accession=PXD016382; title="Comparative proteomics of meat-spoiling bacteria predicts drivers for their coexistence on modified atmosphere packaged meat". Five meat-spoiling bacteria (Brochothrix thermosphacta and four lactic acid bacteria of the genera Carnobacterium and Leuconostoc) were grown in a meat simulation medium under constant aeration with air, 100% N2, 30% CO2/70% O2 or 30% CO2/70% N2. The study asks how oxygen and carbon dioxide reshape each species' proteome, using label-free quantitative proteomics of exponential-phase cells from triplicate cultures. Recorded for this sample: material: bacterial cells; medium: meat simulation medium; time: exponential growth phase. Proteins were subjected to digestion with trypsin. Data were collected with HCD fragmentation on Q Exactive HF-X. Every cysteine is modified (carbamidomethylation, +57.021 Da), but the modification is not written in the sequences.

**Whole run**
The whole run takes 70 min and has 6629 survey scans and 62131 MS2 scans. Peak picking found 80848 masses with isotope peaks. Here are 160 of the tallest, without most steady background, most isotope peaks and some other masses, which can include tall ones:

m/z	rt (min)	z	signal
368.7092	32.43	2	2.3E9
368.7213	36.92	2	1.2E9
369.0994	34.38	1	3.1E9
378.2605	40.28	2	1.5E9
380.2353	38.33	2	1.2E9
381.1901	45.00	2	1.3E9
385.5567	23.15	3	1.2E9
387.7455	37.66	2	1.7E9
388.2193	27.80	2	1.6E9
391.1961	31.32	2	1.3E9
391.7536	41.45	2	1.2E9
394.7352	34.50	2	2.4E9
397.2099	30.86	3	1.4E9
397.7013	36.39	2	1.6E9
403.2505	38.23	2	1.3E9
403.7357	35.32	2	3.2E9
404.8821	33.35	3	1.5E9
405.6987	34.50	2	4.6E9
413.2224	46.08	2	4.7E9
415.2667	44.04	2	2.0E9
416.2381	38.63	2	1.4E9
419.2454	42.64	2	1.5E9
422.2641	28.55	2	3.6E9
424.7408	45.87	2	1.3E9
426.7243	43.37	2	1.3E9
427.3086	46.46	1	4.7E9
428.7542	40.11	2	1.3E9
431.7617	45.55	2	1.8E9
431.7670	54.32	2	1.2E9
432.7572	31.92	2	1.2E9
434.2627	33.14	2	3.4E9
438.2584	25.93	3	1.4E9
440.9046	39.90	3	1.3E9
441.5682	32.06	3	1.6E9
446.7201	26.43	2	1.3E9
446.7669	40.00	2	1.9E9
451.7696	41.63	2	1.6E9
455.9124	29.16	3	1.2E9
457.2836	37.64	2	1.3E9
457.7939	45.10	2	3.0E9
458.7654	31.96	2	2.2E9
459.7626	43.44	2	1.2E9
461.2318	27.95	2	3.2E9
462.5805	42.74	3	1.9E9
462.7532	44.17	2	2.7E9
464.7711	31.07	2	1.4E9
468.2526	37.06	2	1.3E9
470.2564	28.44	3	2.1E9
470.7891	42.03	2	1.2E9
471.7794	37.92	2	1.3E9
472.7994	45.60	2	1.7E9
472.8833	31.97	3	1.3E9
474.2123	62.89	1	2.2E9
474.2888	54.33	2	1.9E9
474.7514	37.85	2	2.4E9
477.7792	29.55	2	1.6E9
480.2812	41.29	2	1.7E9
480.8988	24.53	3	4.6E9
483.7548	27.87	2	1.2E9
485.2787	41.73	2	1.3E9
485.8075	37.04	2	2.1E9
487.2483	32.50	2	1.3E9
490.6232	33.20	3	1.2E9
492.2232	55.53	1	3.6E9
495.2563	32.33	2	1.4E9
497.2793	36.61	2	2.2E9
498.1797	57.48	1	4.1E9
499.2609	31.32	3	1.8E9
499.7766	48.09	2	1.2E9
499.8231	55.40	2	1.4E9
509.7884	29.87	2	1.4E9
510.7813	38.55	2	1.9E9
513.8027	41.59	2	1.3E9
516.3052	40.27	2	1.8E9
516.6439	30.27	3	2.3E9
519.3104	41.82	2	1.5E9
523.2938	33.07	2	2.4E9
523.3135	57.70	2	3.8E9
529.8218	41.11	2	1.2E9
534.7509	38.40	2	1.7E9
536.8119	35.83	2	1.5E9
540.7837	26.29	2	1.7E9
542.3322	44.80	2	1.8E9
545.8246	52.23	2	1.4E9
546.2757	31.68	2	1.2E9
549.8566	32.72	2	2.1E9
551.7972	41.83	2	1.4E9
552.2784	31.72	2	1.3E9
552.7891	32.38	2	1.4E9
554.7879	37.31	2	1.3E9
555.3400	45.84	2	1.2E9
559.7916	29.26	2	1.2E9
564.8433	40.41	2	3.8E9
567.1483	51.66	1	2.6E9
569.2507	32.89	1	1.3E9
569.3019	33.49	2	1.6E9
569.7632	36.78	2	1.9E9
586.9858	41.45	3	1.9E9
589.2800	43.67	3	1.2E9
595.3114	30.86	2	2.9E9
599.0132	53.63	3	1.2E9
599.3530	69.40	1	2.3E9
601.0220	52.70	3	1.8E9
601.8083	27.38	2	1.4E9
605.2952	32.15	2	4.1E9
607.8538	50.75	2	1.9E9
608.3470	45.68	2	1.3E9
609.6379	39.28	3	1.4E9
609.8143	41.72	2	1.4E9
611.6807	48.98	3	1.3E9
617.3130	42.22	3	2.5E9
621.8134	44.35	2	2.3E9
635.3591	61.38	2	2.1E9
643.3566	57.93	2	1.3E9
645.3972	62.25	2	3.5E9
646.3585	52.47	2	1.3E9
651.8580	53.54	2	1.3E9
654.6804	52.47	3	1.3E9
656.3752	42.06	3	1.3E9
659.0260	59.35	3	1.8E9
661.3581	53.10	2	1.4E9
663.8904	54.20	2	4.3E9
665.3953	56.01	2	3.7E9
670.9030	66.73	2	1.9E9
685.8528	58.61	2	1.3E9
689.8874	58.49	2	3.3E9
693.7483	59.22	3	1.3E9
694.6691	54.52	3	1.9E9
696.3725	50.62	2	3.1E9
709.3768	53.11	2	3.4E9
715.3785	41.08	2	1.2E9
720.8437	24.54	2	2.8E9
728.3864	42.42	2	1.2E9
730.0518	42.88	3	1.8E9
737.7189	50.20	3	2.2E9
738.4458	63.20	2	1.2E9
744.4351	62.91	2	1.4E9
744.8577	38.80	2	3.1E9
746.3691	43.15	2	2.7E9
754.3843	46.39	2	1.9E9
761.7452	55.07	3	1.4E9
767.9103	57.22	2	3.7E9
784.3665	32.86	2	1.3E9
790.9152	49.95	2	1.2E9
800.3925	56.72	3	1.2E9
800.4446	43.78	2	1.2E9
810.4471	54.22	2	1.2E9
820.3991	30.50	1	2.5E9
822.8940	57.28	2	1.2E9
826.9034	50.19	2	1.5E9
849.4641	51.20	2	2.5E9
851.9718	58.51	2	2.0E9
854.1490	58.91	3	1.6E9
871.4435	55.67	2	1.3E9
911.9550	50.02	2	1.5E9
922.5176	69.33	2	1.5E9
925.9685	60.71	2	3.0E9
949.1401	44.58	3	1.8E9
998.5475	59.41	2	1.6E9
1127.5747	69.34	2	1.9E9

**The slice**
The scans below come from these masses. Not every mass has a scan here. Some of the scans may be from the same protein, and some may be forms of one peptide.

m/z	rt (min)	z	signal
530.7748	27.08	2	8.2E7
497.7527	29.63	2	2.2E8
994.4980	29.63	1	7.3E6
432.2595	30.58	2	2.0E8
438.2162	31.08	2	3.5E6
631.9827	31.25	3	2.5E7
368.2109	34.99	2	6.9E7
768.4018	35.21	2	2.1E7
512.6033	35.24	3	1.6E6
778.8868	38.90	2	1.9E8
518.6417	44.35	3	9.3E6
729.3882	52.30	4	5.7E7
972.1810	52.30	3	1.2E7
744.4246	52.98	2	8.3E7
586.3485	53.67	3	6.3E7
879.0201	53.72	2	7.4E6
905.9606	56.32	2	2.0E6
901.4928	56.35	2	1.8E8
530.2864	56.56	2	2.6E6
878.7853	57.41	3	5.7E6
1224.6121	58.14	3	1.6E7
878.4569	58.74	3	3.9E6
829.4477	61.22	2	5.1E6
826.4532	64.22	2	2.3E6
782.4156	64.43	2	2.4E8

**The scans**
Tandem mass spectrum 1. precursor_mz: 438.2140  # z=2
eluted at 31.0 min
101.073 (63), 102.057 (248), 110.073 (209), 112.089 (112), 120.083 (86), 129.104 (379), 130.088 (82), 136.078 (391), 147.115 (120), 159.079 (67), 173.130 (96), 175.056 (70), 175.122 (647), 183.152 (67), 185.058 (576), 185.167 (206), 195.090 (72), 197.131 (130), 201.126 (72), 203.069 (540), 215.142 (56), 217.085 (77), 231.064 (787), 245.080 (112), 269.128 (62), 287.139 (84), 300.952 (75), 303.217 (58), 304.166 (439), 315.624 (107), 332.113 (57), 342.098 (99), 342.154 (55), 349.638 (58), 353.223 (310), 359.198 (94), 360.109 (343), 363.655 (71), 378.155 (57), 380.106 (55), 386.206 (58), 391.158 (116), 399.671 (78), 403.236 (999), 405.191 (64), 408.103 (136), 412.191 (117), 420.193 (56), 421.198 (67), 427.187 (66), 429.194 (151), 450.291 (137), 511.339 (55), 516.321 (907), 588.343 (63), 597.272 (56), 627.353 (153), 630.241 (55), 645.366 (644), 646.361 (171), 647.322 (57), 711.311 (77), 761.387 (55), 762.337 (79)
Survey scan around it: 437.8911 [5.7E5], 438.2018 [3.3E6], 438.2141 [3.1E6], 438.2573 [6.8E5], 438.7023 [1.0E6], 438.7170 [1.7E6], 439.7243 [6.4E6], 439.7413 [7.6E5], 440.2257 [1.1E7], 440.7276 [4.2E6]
Interpreted peaks: y1 +R (175.122), y2 +E (304.166), y3 +V (403.236), y4 +L (516.321), y5 +E (645.366), b2 +DD (231.064), b3 +E (360.109), y2-NH3 (287.139), y3-NH3 (386.206), y5-H2O (627.353), b3-H2O (342.098), a2 (203.069), a3 (332.113), internal DE-CO (217.085), internal DE (245.080), Imm-E (102.057), Imm-R-NH3 (112.089)
Matches:
- DDELVER [confident, 99%]
Source protein: Deoxyribose-phosphate aldolase (deoC, A0AAW9JNJ1)

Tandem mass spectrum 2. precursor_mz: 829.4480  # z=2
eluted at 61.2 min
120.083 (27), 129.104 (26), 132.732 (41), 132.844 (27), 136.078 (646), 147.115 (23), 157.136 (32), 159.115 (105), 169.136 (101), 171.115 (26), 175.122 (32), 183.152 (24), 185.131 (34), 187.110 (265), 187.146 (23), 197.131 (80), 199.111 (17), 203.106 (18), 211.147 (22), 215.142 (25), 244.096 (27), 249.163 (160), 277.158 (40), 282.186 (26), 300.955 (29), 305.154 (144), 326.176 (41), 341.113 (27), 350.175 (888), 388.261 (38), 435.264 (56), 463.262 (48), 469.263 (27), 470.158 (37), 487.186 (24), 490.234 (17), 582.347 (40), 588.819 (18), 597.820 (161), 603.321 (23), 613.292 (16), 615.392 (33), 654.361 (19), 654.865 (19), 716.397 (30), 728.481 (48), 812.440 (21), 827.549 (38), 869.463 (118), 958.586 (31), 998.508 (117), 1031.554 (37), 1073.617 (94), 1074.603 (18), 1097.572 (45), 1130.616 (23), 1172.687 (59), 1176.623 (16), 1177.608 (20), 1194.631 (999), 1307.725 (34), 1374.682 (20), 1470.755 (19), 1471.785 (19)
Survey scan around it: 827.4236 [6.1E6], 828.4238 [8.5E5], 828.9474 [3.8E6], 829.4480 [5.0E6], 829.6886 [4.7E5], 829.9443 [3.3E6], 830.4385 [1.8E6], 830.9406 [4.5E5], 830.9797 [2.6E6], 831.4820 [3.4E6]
Interpreted peaks: y1 +K (147.115), y4 +GAL (388.261), y6 +NI (615.392), y7 +I (728.481), y8 +V (827.549), y9 +M (958.586), y10 +D (1073.617), y11 +V (1172.687), y1-H2O (129.104)
Matches:
- NGANEVDMVINIGALK [probable, 90%]
Source protein: Deoxyribose-phosphate aldolase (deoC, A0AAW9JNJ1)
Likely also present: SVYIPVEGTEIFFR, 2+, precursor 828.94. Ions: y1 (175.122), b2 (187.110), b3 (350.175), b4 (463.262), y3 (469.263), y4 (582.347), y6 (812.440), y7 (869.463), y8 (998.508), y9 (1097.572), y10 (1194.631), y11 (1307.725)

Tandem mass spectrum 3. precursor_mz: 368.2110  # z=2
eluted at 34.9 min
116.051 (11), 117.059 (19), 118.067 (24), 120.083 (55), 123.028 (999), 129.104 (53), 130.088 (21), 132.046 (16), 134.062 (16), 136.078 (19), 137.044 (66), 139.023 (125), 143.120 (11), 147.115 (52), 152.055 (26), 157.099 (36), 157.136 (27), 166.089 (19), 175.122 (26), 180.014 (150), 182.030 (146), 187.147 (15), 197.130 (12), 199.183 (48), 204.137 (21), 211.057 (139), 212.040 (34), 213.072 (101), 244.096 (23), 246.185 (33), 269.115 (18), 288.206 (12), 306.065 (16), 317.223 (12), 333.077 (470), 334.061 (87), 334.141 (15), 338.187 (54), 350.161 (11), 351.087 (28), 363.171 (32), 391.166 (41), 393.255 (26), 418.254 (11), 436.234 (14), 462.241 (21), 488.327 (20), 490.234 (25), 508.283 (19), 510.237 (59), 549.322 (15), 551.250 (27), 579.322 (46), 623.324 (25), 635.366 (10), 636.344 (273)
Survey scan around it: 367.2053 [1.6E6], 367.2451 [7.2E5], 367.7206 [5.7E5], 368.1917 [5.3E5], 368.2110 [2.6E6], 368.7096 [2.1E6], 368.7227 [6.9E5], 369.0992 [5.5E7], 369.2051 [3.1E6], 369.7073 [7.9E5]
Interpreted peaks: y1 +K (147.115), y2 +V (246.185), y3 +F (393.255), y4 +D (508.283), y5 +A (579.322), y6 +G (636.344), b2 +VG (157.099), b5 +ADF (490.234), y1-NH3 (130.088), a2 (129.104), a5 (462.241), Imm-F (120.083)
Matches:
- VGADFVK [confident, 99%]
Source protein: Deoxyribose-phosphate aldolase (deoC, A0AAW9JNJ1)

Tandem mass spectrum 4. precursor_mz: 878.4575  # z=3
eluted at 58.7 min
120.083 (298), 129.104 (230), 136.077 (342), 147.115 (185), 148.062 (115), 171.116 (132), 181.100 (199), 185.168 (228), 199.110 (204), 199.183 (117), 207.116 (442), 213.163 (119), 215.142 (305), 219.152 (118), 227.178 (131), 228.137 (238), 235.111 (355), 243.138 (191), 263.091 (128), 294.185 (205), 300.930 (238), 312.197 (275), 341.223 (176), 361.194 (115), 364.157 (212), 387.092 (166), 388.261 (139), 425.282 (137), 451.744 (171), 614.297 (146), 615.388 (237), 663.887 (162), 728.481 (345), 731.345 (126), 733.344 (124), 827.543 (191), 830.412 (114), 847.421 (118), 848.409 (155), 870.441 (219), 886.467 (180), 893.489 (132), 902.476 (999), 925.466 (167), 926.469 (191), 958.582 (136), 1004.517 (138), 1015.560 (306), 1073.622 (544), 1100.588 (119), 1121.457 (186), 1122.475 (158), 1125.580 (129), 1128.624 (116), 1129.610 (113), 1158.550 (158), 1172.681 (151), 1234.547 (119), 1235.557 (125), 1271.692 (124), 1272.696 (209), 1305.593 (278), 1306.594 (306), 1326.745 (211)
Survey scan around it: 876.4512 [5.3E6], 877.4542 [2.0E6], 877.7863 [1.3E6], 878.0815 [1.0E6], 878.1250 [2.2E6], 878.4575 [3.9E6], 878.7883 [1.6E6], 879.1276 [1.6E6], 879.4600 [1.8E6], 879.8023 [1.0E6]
Compared with scan 2, the neutral mass is about 975.47 Da heavier. Recurring here: that scan's y1, y4, y6, y7, y8, y9, y10 and y11.
Interpreted peaks: y1 +K (147.115), y4 +GAL (388.261), y6 +NI (615.388), y7 +I (728.481), y8 +V (827.543), y9 +M (958.582), y10 +D (1073.622), y11 +V (1172.681), y17(2+) (893.489), b2 +AY (235.111), b3 +E (364.157), b14(2+) (731.345), y1-H2O (129.104), a2 (207.116), internal INI (341.223), Imm-Y (136.077)
Matches:
- AYEANDAIKNGANEVDMVINIGALK [probable, 90%]
Source protein: Deoxyribose-phosphate aldolase (deoC, A0AAW9JNJ1)

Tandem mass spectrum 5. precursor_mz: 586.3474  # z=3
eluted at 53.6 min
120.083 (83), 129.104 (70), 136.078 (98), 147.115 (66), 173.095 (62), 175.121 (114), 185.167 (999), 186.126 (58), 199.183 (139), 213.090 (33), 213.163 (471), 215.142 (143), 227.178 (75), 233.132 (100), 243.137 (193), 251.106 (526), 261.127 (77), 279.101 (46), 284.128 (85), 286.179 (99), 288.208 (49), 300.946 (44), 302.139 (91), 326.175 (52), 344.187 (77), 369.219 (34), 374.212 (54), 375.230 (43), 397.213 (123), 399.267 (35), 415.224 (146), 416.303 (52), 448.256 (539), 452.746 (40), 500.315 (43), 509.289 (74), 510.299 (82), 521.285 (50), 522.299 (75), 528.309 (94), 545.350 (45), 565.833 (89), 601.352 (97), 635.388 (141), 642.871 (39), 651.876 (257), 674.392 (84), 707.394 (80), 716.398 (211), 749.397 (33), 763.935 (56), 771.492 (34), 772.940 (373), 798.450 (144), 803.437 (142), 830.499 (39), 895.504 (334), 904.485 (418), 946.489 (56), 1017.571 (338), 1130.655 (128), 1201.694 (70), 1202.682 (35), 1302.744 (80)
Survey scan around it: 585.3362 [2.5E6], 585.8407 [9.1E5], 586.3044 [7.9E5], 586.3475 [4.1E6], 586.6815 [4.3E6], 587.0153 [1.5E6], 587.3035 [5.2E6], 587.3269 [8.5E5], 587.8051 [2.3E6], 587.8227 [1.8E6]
Interpreted peaks: y1 +R (175.121), y2 +I (288.208), y3 +K (416.303), y4 +E (545.350), y5 +E (674.392), y6 +E (803.437), y7 +T (904.485), y7(2+) (452.746), y8 +L (1017.571), y8(2+) (509.289), y9 +L (1130.655), y9(2+) (565.833), y10 +A (1201.694), y10(2+) (601.352), y11 +T (1302.744), y11(2+) (651.876), y12(2+) +E (716.398), y13(2+) +I (772.940), b2 +VI (213.163), y11-H2O(2+) (642.871), y12-H2O(2+) (707.394), y13-H2O(2+) (763.935), a2 (185.167), internal TA (173.095), internal II-CO (199.183), internal LT (215.142), internal II (227.178), internal IE (243.137), internal ETA-H2O (284.128), internal TAL (286.179), internal ETA (302.139), internal IET-H2O (326.175), internal IET (344.187), internal TALL (399.267), internal IETA (415.224)
Matches:
- VIIETALLTEEEKIR [confident, 99%]
Source protein: Deoxyribose-phosphate aldolase (deoC, A0AAW9JNJ1)

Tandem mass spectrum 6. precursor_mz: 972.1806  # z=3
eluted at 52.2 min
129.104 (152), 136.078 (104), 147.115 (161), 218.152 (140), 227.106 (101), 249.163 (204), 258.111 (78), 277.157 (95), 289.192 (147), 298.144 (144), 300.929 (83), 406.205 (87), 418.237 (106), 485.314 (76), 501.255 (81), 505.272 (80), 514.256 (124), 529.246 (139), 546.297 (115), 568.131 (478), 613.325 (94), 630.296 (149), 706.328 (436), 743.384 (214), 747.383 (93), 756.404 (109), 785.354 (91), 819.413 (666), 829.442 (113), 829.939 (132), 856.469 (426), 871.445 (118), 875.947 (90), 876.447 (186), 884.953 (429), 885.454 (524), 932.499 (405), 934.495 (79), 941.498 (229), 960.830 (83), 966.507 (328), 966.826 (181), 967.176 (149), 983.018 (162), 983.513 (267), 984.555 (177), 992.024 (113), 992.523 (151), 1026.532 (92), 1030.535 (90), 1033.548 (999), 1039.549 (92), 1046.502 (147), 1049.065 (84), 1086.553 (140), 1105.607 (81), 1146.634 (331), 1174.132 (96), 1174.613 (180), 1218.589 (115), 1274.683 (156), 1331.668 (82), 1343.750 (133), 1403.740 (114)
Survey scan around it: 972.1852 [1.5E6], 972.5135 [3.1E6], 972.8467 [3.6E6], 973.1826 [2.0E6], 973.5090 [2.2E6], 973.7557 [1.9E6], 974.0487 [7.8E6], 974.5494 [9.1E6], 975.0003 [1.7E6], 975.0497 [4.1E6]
Interpreted peaks: y1 +K (147.115), y2 +A (218.152), y3 +A (289.192), y4 +E (418.237), y5 +Q (546.297), y6 +C (706.328), y7 +L (819.413), y8 +I (932.499), y9 +T (1033.548), y10 +I (1146.634), y11 +Q (1274.683), y12 +E (1403.740), b2 +YI (277.157), b4 +DH (529.246), b5 +T (630.296), b6 +L (743.384), b7 +L (856.469), b8 +K (984.555), b13(2+) (756.404), b15(2+) +EQ (884.953), b16(2+) +I (941.498), b17(2+) +T (992.024), y1-H2O (129.104), b15-H2O(2+) (875.947), b15-NH3(2+) (876.447), b17-H2O(2+) (983.018), b17-NH3(2+) (983.513), b18-H2O(2+) (1039.549), a2 (249.163), a4 (501.255), precursor-NH3(3+) (966.507), internal PE (227.106), internal EQ (258.111), internal PEA (298.144), Imm-Y (136.078), b15(2+) M+1 (885.454), b17(2+) M+1 (992.523)
Matches:
- YIDHTLLKPEATEEQITILCQEAAK [confident, 99%]
Source protein: Deoxyribose-phosphate aldolase (deoC, A0AAW9JNJ1)

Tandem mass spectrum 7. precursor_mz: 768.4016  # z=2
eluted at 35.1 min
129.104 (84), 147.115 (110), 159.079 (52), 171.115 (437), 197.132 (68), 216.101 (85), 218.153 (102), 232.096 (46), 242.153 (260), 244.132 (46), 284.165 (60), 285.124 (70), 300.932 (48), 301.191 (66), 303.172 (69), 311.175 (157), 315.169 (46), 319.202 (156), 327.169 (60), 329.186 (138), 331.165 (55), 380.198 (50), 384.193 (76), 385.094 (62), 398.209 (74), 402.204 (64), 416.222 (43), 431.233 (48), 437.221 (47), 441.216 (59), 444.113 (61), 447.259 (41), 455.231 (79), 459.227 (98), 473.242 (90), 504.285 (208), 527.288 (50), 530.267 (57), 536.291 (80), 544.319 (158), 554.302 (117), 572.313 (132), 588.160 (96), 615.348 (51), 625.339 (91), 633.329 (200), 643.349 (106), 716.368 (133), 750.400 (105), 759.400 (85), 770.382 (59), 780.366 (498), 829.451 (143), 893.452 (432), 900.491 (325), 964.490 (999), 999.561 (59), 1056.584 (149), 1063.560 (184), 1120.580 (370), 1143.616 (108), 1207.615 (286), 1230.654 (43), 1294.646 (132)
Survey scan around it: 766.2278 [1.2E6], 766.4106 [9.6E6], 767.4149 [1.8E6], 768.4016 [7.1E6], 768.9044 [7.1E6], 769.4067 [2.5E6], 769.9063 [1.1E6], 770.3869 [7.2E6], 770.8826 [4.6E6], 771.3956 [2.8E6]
Interpreted peaks: y1 +K (147.115), y2 +A (218.153), y3 +T (319.202), y4 +Q (447.259), y5 +G (504.285), y6 +E (633.329), y7 +M[Oxidation] (780.366), y8 +I (893.452), y9 +A (964.490), y10 +V (1063.560), y11 +G (1120.580), y12 +S (1207.615), y13 +S (1294.646), b2 +LG (171.115), b3 +A (242.153), b4 +S (329.186), b5 +S (416.222), b6 +G (473.242), b7 +V (572.313), b8 +A (643.349), y1-H2O (129.104), y3-H2O (301.191), y7-CH4SO (716.368), y8-CH4SO (829.451), y9-CH4SO (900.491), y10-CH4SO (999.561), y11-CH4SO (1056.584), y12-CH4SO (1143.616), y13-CH4SO (1230.654), b4-H2O (311.175), b5-H2O (398.209), b6-H2O (455.231), b7-H2O (554.302), b8-H2O (625.339), a7 (544.319), precursor-H2O(2+) (759.400), internal AS (159.079), internal GAS (216.101), internal SSG (232.096), internal SGV (244.132), internal SGVA (315.169), internal SSGV (331.165)
Matches:
- LGASSGVAIM[Oxidation]EGQTAK [confident, 99%]
Source protein: Deoxyribose-phosphate aldolase (deoC, A0AAW9JNJ1)

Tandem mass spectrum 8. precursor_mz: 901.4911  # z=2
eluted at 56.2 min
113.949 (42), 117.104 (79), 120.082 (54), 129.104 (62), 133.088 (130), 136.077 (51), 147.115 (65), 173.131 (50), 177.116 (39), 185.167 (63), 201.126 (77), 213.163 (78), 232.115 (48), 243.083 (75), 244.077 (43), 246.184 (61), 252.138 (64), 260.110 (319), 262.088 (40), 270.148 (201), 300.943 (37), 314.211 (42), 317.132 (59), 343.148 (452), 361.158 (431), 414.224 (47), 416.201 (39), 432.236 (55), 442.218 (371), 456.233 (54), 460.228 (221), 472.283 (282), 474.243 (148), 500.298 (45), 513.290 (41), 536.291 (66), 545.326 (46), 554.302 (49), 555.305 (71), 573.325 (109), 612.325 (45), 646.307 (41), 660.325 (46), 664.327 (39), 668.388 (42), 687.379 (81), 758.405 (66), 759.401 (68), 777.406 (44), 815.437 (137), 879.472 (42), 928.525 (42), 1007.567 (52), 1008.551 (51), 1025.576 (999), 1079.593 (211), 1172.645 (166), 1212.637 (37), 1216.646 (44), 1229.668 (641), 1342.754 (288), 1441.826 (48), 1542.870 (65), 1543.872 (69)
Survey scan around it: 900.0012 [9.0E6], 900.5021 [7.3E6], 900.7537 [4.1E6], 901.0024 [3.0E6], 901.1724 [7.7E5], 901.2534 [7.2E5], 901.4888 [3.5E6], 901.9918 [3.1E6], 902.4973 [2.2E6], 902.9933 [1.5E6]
Interpreted peaks: y1 +K (147.115), y2 +V (246.184), y4 +PE (472.283), y6 +NT (687.379), y8 +GA (815.437), y9 +L (928.525), y10 +P (1025.576), y10(2+) (513.290), y11 +F (1172.645), y12 +G (1229.668), y13 +I (1342.754), y14 +V (1441.826), y15 +T (1542.870), b2 +VC (260.110), b3 +T (361.158), b4 +V (460.228), b7 +IGF (777.406), y1-H2O (129.104), y10-H2O (1007.567), y10-NH3 (1008.551), y12-NH3 (1212.637), b3-H2O (343.148), b4-H2O (442.218), b5-H2O (555.305), b6-H2O (612.325), b7-H2O (759.401), a2 (232.115), a4 (432.236), internal TV-CO (173.131), internal VI-CO (185.167), internal TV (201.126), internal VI (213.163), internal CT-H2O (244.077), internal CT (262.088), internal TVI (314.211), internal CTVI (474.243), internal PLGANT (554.302), Imm-F (120.082), y15 M+1 (1543.872)
Matches:
- VCTVIGFPLGANTPEVK [confident, 99%]
Source protein: Deoxyribose-phosphate aldolase (deoC, A0AAW9JNJ1)

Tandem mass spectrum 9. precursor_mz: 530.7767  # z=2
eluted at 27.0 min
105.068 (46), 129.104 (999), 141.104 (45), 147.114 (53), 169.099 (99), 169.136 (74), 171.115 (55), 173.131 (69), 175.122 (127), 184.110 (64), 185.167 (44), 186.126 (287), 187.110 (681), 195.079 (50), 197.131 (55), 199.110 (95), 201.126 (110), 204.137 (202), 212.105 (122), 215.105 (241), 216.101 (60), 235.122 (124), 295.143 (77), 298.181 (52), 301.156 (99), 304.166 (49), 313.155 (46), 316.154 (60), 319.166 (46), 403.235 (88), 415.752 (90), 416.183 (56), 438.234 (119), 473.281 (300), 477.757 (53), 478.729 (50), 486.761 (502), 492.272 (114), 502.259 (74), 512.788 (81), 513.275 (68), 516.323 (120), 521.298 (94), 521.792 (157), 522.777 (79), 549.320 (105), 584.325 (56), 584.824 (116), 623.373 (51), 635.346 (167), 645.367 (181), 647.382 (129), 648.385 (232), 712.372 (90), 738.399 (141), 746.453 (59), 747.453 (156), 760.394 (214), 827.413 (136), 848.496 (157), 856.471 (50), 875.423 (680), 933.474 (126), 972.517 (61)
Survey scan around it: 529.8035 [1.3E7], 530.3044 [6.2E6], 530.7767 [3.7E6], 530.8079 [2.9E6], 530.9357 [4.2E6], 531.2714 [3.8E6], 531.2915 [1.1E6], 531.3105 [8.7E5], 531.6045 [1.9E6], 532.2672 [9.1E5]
Relative to scan 1, the neutral mass is about 185.13 Da heavier. The peaks in common include that scan's y1, y2, y3, y4 and y5. Shifted by that mass: scan 1's b2 to 416.183 (b4 here).
Interpreted peaks: y1 +R (175.122), y2 +E (304.166), y3 +V (403.235), y4 +L (516.323), y5 +E (645.367), y6 +D (760.394), y7 +D (875.423), y8(2+) +K (502.259), b2 +GK (186.126), b3 +D (301.156), b4 +D (416.183), b2-NH3 (169.099)
Matches:
- GKDDELVER [confident, 99%]
Source protein: Deoxyribose-phosphate aldolase (deoC, A0AAW9JNJ1)

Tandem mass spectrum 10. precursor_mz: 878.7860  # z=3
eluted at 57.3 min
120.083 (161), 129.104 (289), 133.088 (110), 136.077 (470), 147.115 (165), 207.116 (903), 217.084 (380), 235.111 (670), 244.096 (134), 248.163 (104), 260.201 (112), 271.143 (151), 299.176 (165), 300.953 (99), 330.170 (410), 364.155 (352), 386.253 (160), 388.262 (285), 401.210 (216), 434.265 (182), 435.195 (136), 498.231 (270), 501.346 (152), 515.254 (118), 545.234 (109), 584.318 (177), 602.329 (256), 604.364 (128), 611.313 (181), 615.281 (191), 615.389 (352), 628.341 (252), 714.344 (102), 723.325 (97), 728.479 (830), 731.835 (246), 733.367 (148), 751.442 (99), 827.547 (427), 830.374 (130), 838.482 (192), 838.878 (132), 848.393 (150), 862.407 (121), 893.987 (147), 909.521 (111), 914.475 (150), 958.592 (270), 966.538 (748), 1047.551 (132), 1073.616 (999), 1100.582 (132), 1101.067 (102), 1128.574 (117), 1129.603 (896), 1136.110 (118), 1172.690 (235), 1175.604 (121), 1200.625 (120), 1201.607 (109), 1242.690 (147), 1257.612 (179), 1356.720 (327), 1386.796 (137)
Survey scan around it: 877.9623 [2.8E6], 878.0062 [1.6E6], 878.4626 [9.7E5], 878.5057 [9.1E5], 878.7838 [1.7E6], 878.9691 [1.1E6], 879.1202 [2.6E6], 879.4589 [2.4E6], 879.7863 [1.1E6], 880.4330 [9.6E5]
Relative to scan 4, the neutral mass is about 0.99 Da heavier. Shared peaks include that scan's y1, y4, y6, y7, y8, y9, y10 and y11. Shifted by that mass, divided by the ion's charge: scan 4's b14(2+) to 731.835, y17(2+) to 893.987.
Interpreted peaks: y1 +K (147.115), y2 +L (260.201), y4 +GA (388.262), y5 +I (501.346), y6 +N (615.389), y7 +I (728.479), y8 +V (827.547), y9 +M (958.592), y10 +D (1073.616), y11 +V (1172.690), y17(2+) (893.987), y21(2+) (1100.582), y22(2+) +A (1136.110), y23(2+) +E (1200.625), b2 +AY (235.111), b3 +E (364.155), b4 +A (435.195), b8 (848.393), b14(2+) (731.835), b16(2+) +VD (838.878), y1-H2O (129.104), b8-H2O (830.374), b14-NH3(2+) (723.325), a2 (207.116), internal NE (244.096), Imm-Y (136.077)
Matches:
- AYEANDAIKN[Deamidated]GANEVDMVINIGALK [likely, 80%]
- AYEANDAIKNGAN[Deamidated]EVDMVINIGALK [unlikely, 15%]
Source protein: Deoxyribose-phosphate aldolase (deoC, A0AAW9JNJ1)

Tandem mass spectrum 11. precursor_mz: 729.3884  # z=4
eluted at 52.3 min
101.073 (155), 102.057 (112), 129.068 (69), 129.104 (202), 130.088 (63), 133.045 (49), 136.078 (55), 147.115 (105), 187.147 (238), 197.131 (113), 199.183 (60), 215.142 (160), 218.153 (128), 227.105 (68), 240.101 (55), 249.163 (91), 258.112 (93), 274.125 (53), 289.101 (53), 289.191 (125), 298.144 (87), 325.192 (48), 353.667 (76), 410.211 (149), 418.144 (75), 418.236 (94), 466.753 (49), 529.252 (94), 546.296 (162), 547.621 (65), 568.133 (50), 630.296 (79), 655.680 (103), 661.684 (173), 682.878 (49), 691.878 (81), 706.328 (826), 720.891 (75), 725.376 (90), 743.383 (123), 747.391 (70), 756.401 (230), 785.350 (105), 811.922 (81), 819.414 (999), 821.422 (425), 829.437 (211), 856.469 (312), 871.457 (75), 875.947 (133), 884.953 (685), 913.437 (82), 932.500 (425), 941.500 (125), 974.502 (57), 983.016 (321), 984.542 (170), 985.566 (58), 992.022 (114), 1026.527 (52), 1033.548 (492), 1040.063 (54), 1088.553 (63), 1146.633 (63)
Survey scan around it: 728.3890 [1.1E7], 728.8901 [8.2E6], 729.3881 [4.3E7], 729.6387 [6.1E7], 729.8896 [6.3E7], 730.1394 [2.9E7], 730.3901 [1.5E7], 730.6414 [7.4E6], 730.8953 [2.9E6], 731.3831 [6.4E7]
Same neutral mass as scan 6, at another charge and at about the same time. Shared peaks include scan 6's y3, y4, y5, y6, y7, y8, y9 and y10.
Interpreted peaks: y1 +K (147.115), y2 +A (218.153), y3 +A (289.191), y4 +E (418.236), y5 +Q (546.296), y6 +C (706.328), y6(2+) (353.667), y7 +L (819.414), y7(2+) (410.211), y8 +I (932.500), y8(2+) (466.753), y9 +T (1033.548), y10 +I (1146.633), b4 (529.252), b5 +T (630.296), b6 +L (743.383), b7 +L (856.469), b12(2+) (691.878), b13(2+) +E (756.401), b14(3+) +E (547.621), b15(2+) +Q (884.953), b16(2+) +I (941.500), b17(2+) +T (992.022), b17(3+) (661.684), y1-H2O (129.104), y1-NH3 (130.088), b6-H2O (725.376), b12-H2O(2+) (682.878), b13-H2O(2+) (747.391), b14-H2O(2+) (811.922), b15-H2O(2+) (875.947), b17-H2O(2+) (983.016), a2 (249.163), internal TL-CO (187.147), internal TL-H2O (197.131), internal TL (215.142), internal PE (227.105), internal EQ-H2O (240.101), internal EQ (258.112), internal LC (274.125), internal CQ (289.101), internal PEA (298.144), internal CQE (418.144), Imm-Q (101.073), Imm-E (102.057), Imm-C(cam) (133.045), Imm-Y (136.078)
Matches:
- YIDHTLLKPEATEEQITILCQEAAK [confident, 99%]
Source protein: Deoxyribose-phosphate aldolase (deoC, A0AAW9JNJ1)

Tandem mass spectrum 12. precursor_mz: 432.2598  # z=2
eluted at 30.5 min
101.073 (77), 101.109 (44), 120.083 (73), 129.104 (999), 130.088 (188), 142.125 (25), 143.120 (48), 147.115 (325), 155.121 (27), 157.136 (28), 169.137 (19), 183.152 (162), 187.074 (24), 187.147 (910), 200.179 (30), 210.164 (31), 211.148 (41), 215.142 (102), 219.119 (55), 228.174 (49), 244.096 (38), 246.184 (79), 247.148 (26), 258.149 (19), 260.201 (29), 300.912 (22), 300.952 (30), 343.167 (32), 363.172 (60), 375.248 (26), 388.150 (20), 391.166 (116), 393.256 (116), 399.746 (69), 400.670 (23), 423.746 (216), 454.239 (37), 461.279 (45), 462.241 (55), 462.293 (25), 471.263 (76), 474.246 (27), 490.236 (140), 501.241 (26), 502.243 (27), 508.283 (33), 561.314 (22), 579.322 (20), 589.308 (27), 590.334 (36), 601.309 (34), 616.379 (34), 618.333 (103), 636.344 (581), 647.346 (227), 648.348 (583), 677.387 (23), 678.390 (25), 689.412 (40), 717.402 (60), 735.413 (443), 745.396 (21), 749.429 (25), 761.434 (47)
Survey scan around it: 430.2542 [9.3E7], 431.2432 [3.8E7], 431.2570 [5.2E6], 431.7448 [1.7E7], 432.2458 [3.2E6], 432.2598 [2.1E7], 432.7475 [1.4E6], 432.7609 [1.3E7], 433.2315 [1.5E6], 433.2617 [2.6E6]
Relative to scan 3, this peptide measures about 128.10 Da heavier. Recurring here: scan 3's y1, y2, y3, y4, y5 and y6. Shifted by that mass: that scan's b5 to 618.333 (b6 here).
Interpreted peaks: y1 +K (147.115), y2 +V (246.184), y3 +F (393.256), y4 +D (508.283), y5 +A (579.322), y6 +G (636.344), y7 +V (735.413), b2 +KV (228.174), b5 +GAD (471.263), b6 +F (618.333), b7 +V (717.402), y1-H2O (129.104), y1-NH3 (130.088), y5-H2O (561.314), b2-H2O (210.164), b2-NH3 (211.148), b5-NH3 (454.239), b6-NH3 (601.309), a1 (101.109), a2 (200.179), a6 (590.334), a7 (689.412), precursor-NH3(2+) (423.746), internal GAD (244.096), internal VGAD (343.167), internal GADF (391.166), Imm-F (120.083)
Matches:
- KVGADFVK [confident, 99%]
Source protein: Deoxyribose-phosphate aldolase (deoC, A0AAW9JNJ1)

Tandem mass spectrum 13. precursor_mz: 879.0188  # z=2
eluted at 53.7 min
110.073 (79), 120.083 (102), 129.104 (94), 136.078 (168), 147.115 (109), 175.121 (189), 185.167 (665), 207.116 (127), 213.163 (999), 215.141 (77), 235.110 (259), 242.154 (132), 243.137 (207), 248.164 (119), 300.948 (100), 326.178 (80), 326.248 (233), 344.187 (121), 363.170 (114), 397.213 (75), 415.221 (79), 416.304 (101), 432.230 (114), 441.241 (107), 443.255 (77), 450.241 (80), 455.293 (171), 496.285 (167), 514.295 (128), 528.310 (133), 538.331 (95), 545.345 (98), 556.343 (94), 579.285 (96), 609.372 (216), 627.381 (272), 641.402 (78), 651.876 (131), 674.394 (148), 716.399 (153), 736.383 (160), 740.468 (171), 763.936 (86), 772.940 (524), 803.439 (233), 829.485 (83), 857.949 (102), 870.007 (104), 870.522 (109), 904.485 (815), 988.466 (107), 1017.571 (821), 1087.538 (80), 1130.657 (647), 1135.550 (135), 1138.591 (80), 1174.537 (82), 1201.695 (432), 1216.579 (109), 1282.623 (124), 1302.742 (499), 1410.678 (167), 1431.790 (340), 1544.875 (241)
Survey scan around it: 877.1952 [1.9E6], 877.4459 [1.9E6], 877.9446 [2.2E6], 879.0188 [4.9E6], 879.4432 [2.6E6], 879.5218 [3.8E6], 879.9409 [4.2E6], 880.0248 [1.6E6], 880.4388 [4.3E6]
Same neutral mass as scan 5, at another charge and at about the same time. The peaks in common include scan 5's y7, y8, y9, y10, y11, y11(2+), y12(2+) and y13(2+).
Interpreted peaks: y1 +R (175.121), y3 +KI (416.304), y4 +E (545.345), y5 +E (674.394), y6 +E (803.439), y7 +T (904.485), y8 +L (1017.571), y9 +L (1130.657), y10 +A (1201.695), y11 +T (1302.742), y11(2+) (651.876), y12 +E (1431.790), y12(2+) (716.399), y13 +I (1544.875), y13(2+) (772.940), y14(2+) +I (829.485), b2 +VI (213.163), b3 +I (326.248), b4 +E (455.293), b5 +T (556.343), b6 +A (627.381), b7 +L (740.468), y13-H2O(2+) (763.936), b5-H2O (538.331), b6-H2O (609.372), a2 (185.167), precursor-H2O(2+) (870.007), internal LT (215.141), internal IE (243.137), internal IET-H2O (326.178), internal IET (344.187), internal IETA (415.221)
Matches:
- VIIETALLTEEEKIR [confident, 99%]
Source protein: Deoxyribose-phosphate aldolase (deoC, A0AAW9JNJ1)

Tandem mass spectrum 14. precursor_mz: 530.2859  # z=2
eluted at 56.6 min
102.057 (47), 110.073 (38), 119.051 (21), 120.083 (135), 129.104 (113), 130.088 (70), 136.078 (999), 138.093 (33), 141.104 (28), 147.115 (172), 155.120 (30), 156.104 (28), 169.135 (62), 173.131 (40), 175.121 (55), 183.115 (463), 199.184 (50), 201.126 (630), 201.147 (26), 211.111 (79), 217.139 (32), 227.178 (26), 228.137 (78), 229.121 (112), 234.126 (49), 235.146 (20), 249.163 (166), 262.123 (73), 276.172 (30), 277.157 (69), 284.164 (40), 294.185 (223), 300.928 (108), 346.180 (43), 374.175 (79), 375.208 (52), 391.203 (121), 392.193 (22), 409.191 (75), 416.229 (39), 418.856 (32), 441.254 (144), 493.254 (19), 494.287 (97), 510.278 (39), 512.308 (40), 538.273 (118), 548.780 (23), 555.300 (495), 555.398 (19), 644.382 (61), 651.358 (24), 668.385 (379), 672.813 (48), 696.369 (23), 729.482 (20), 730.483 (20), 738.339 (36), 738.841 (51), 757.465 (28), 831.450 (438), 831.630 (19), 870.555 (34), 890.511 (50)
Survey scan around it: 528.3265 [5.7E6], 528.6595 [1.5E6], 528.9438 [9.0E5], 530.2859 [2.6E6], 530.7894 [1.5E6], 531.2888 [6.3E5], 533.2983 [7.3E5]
Interpreted peaks: y1 +K (147.115), y2 +F (294.185), y3 +F (441.254), y4 +N (555.300), y5 +L (668.385), y6 +Y (831.450), y6(2+) (416.229), b2 +EV (229.121), y1-H2O (129.104), y1-NH3 (130.088), y2-H2O (276.172), y2-NH3 (277.157), y4-NH3 (538.273), y5-NH3 (651.358), b2-H2O (211.111), b3-H2O (374.175), a1 (102.057), a2 (201.126), internal LN (228.137), internal NF-CO (234.126), internal NF (262.123), internal LNF (375.208), internal YLN (391.203), internal NFF (409.191), Imm-F (120.083), Imm-Y (136.078)
Matches:
- EVYLNFFK [confident, 99%]
Source protein: Uncharacterized protein (RAK27_11035, A0AAW9K4S9)

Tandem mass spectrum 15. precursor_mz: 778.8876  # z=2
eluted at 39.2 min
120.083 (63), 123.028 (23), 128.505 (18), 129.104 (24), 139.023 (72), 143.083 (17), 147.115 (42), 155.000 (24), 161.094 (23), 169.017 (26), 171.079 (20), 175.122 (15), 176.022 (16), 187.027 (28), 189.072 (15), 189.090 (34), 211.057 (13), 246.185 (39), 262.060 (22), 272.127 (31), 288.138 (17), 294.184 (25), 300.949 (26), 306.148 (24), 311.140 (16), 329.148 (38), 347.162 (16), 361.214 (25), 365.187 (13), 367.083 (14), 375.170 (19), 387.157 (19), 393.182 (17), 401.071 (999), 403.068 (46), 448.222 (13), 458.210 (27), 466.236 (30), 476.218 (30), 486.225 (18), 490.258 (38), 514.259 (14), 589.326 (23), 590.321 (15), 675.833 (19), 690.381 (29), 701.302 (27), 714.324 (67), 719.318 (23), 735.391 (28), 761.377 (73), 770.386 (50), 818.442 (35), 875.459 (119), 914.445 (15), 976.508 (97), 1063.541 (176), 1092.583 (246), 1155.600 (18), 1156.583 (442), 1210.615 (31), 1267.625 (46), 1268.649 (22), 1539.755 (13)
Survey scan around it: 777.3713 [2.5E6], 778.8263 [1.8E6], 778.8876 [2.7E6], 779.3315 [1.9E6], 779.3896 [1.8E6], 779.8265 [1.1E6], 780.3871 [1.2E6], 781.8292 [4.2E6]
Interpreted peaks: y1 +K (147.115), y2 +V (246.185), y3 +D (361.214), y4 +E (490.258), y5 +V (589.326), y6 +T (690.381), y8 +GA (818.442), y9 +G (875.459), y10 +T (976.508), y11 +S (1063.541), y12 +F (1210.615), y13 +G (1267.625), b2 +TS (189.090), b4 +TG (347.162), y1-H2O (129.104), y14-H2O(2+) (675.833), b2-H2O (171.079), b3-H2O (272.127), b4-H2O (329.148), b5-H2O (476.218), a2 (161.094), internal TGF-H2O (288.138), internal TGF (306.148), internal STGF (393.182), Imm-F (120.083)
Matches:
- TSTGFSTGGATVEDVK [confident, 99%]
Source protein: Deoxyribose-phosphate aldolase (deoC, A0AAW9JNJ1)

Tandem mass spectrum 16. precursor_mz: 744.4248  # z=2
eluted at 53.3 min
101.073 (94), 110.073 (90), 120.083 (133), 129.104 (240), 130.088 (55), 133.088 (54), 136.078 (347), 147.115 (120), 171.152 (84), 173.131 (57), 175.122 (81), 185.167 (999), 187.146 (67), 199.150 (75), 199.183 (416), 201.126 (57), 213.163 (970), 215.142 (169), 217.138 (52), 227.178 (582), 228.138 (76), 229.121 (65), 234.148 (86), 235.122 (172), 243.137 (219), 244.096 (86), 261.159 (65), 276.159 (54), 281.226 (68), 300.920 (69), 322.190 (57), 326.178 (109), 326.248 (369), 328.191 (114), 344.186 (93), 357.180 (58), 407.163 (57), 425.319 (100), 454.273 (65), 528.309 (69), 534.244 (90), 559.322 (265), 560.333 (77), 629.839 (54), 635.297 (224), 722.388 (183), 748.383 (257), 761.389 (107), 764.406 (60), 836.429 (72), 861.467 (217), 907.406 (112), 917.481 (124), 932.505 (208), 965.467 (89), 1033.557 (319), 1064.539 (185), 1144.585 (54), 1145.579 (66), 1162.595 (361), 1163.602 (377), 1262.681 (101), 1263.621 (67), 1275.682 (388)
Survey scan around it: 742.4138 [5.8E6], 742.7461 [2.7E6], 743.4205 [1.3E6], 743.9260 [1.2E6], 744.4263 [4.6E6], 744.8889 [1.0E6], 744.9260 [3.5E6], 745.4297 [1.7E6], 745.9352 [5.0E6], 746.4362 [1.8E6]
Against scan 5, this peptide measures about 269.19 Da lighter. Recurring here: that scan's b2. Shifted by that mass: scan 5's y3 to 147.115 (y1 here), y4 to 276.159 (y2 here), y6 to 534.244 (y4 here), y7 to 635.297 (y5 here), y8 to 748.383 (y6 here).
Interpreted peaks: y1 +K (147.115), y2 +E (276.159), y4 +EE (534.244), y5 +T (635.297), y6 +L (748.383), y7 +L (861.467), y8 +A (932.505), y9 +T (1033.557), y10 +E (1162.595), y11 +I (1275.682), b2 +VI (213.163), b3 +I (326.248), y1-H2O (129.104), y1-NH3 (130.088), y10-H2O (1144.585), y10-NH3 (1145.579), a2 (185.167), internal LT-CO (187.146), internal II-CO (199.183), internal LT (215.142), internal II (227.178), internal IE (243.137), internal IET (344.186), y10 M+1 (1163.602)
Matches:
- VIIETALLTEEEK [confident, 99%]
Source protein: Deoxyribose-phosphate aldolase (deoC, A0AAW9JNJ1)

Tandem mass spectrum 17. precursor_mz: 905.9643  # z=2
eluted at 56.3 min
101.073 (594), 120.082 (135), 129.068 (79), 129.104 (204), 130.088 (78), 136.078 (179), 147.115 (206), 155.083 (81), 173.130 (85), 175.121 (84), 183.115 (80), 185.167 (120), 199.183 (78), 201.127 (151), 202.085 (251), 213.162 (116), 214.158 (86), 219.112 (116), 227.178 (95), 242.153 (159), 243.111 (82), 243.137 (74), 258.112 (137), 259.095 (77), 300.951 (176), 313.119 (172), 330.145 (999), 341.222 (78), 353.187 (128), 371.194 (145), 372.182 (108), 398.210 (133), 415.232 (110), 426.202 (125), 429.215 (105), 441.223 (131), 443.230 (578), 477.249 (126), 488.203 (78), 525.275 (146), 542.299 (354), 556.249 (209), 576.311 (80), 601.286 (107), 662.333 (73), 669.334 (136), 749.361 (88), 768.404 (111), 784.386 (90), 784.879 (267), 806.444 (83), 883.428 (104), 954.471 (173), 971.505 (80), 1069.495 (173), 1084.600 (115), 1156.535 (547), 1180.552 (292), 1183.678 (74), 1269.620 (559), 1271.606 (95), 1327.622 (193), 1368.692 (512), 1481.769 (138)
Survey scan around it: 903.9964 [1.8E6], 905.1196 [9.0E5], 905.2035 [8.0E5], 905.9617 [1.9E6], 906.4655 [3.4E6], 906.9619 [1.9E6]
Interpreted peaks: y1 +K (147.115), y3 +YM (441.223), y4 +D (556.249), y5 +I (669.334), y6 +V (768.404), y7 +D (883.428), y8 +A (954.471), y9 +D (1069.495), y10 +S (1156.535), y11 +I (1269.620), y12 +V (1368.692), y13 +I (1481.769), b2 +SN (202.085), b3 +Q (330.145), b4 +I (443.230), b5 +V (542.299), y1-H2O (129.104), y1-NH3 (130.088), b3-NH3 (313.119), b4-NH3 (426.202), b5-NH3 (525.275), a4 (415.232), internal IS-CO (173.130), internal IS-H2O (183.115), internal IV-CO (185.167), internal IS (201.127), internal IV (213.162), internal QI-CO (214.158), internal QI (242.153), internal NQ (243.111), internal QIV (341.222), Imm-Q (101.073), Imm-Y (136.078)
Matches:
- SNQIVISDADVIDYMK [confident, 99%]
Source protein: Uncharacterized protein (RAK27_11035, A0AAW9K4S9)

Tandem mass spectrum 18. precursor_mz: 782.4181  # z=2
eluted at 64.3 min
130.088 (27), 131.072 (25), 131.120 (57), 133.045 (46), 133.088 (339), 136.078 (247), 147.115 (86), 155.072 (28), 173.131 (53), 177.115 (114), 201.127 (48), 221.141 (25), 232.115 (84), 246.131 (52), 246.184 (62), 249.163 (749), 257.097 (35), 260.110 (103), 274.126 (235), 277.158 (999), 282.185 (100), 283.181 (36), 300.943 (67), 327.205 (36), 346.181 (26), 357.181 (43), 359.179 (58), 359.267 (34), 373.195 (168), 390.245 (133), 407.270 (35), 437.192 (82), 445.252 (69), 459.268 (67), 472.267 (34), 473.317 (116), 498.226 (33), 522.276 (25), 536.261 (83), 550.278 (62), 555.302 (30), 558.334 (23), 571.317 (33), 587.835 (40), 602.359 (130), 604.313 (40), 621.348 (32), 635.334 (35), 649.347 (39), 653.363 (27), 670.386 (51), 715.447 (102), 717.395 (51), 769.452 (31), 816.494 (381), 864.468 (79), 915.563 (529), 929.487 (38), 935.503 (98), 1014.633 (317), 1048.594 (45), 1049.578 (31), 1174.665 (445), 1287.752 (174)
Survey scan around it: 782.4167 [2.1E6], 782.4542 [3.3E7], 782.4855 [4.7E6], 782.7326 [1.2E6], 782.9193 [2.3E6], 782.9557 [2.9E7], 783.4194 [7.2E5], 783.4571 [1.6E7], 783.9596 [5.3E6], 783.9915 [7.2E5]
Interpreted peaks: y6 (604.313), y7 +I (717.395), y8 +F (864.468), y9 +A (935.503), y10 +L (1048.594), b2 +SL (201.127), b5-H2O (498.226), a2 (173.131)
Matches:
- SLEDALAFIEAGATR [probable, 90%]
Source protein: Deoxyribose-phosphate aldolase (deoC, A0AAW9JNJ1)

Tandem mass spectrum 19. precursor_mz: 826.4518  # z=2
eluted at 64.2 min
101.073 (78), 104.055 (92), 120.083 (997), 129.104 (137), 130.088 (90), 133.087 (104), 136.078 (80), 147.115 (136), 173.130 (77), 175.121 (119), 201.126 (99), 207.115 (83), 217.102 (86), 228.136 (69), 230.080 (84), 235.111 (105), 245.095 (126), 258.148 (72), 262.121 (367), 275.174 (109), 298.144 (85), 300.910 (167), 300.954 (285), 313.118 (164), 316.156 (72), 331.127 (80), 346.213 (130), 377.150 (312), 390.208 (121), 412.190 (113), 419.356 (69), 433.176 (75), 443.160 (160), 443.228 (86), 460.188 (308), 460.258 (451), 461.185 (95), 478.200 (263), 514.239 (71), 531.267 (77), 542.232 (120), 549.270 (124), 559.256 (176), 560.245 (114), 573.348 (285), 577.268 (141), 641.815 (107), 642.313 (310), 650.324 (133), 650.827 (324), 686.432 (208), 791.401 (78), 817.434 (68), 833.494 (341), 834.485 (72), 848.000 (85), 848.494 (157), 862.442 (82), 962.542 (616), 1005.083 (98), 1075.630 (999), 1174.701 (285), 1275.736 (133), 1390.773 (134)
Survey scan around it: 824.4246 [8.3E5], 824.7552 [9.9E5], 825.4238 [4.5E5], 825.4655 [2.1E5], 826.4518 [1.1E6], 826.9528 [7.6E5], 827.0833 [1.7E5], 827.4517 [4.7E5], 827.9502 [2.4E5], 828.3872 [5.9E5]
Interpreted peaks: y1 +K (147.115), y2 +Q (275.174), y3 +A (346.213), y4 +N (460.258), y5 +I (573.348), y6 +L (686.432), y7 +F (833.494), y8 +E (962.542), y9 +I (1075.630), y10 +V (1174.701), y11 +T (1275.736), y12 +D (1390.773), b2 +FN (262.121), b3 +D (377.150), b4 +T (478.200), b5 +V (577.268), y1-H2O (129.104), y1-NH3 (130.088), y2-NH3 (258.148), y4-NH3 (443.228), b2-NH3 (245.095), b4-H2O (460.188), b5-H2O (559.256), b5-NH3 (560.245), a5 (549.270), internal TV-CO (173.130), internal TV (201.126), internal IN (228.136), internal ND (230.080), internal DTV-H2O (298.144), internal NDT-H2O (313.118), internal DTV (316.156), internal NDT (331.127), internal IEF (390.208), Imm-Q (101.073), Imm-F (120.083)
Matches:
- FNDTVIEFLINAQK [confident, 99%]
Source protein: Uncharacterized protein (RAK27_11035, A0AAW9K4S9)

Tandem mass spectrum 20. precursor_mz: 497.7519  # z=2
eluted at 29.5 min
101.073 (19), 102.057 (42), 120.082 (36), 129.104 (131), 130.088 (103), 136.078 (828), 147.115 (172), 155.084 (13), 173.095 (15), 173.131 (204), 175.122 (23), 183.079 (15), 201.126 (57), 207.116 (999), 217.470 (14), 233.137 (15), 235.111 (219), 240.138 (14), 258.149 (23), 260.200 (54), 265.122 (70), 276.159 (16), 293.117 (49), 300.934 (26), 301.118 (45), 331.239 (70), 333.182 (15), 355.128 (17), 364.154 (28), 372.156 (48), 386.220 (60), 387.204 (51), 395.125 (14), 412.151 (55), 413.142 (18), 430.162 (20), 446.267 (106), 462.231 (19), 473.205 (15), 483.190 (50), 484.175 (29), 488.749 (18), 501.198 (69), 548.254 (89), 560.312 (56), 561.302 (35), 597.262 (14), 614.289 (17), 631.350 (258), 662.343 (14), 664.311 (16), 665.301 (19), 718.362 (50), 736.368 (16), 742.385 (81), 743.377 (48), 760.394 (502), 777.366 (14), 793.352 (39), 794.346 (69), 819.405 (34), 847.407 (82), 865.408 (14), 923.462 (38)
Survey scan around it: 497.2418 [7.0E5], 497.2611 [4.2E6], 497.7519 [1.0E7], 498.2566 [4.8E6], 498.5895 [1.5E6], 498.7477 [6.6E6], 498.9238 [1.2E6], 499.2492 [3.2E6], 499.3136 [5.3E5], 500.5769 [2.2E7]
Compared with scan 4, the neutral mass is about 1638.86 Da lighter. The peaks in common include scan 4's b2, b3 and y1.
Interpreted peaks: y1 +K (147.115), y2 +I (260.200), y3 +A (331.239), y4 +D (446.267), y5 +N (560.312), y6 +A (631.350), y7 +E (760.394), y8 +Y (923.462), y8(2+) (462.231), b2 +AY (235.111), b3 +E (364.154), y1-H2O (129.104), y1-NH3 (130.088), y7-H2O (742.385), a2 (207.116), precursor-H2O(2+) (488.749), internal YE-CO (265.122), internal YE (293.117), internal AND (301.118), internal ANDA (372.156), internal EAND (430.162), Imm-E (102.057), Imm-Y (136.078)
Matches:
- AYEANDAIK [confident, 99%]
Source protein: Deoxyribose-phosphate aldolase (deoC, A0AAW9JNJ1)

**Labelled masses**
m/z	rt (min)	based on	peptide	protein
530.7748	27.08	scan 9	GKDDELVER	deoC
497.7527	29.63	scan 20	AYEANDAIK	deoC
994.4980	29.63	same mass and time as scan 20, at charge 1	AYEANDAIK	deoC
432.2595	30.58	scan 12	KVGADFVK	deoC
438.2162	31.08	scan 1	DDELVER	deoC
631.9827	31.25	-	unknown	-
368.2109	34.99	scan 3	VGADFVK	deoC
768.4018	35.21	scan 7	LGASSGVAIM[Oxidation]EGQTAK	deoC
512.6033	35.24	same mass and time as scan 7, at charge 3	LGASSGVAIM[Oxidation]EGQTAK	deoC
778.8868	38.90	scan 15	TSTGFSTGGATVEDVK	deoC
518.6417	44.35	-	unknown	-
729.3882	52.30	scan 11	YIDHTLLKPEATEEQITILCQEAAK	deoC
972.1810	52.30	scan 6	YIDHTLLKPEATEEQITILCQEAAK	deoC
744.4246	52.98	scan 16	VIIETALLTEEEK	deoC
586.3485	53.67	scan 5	VIIETALLTEEEKIR	deoC
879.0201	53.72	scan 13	VIIETALLTEEEKIR	deoC
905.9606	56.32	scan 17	SNQIVISDADVIDYMK	Uncharacterized protein (A0AAW9K4S9)
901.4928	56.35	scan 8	VCTVIGFPLGANTPEVK	deoC
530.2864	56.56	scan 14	EVYLNFFK	Uncharacterized protein (A0AAW9K4S9)
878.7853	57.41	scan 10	AYEANDAIKN[Deamidated]GANEVDMVINIGALK (site uncertain)	deoC
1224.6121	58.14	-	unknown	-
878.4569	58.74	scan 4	AYEANDAIKNGANEVDMVINIGALK	deoC
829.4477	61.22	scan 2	NGANEVDMVINIGALK	deoC
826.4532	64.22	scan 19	FNDTVIEFLINAQK	Uncharacterized protein (A0AAW9K4S9)
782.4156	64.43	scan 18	SLEDALAFIEAGATR	deoC

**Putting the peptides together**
- Scans 1, 2, 3, 4, 5, 6, 7, 8, 9, 10, 11, 12, 13, 15, 16, 18 and 20: 14 peptides of Deoxyribose-phosphate aldolase (deoC, A0AAW9JNJ1). These scans cover residues 8-32, 59-109, 126-140, 147-170 and 190-220 of its 223 residues.
- Scans 14, 17 and 19: 3 peptides of Uncharacterized protein (RAK27_11035, A0AAW9K4S9). These scans cover residues 86-123 of its 149 residues.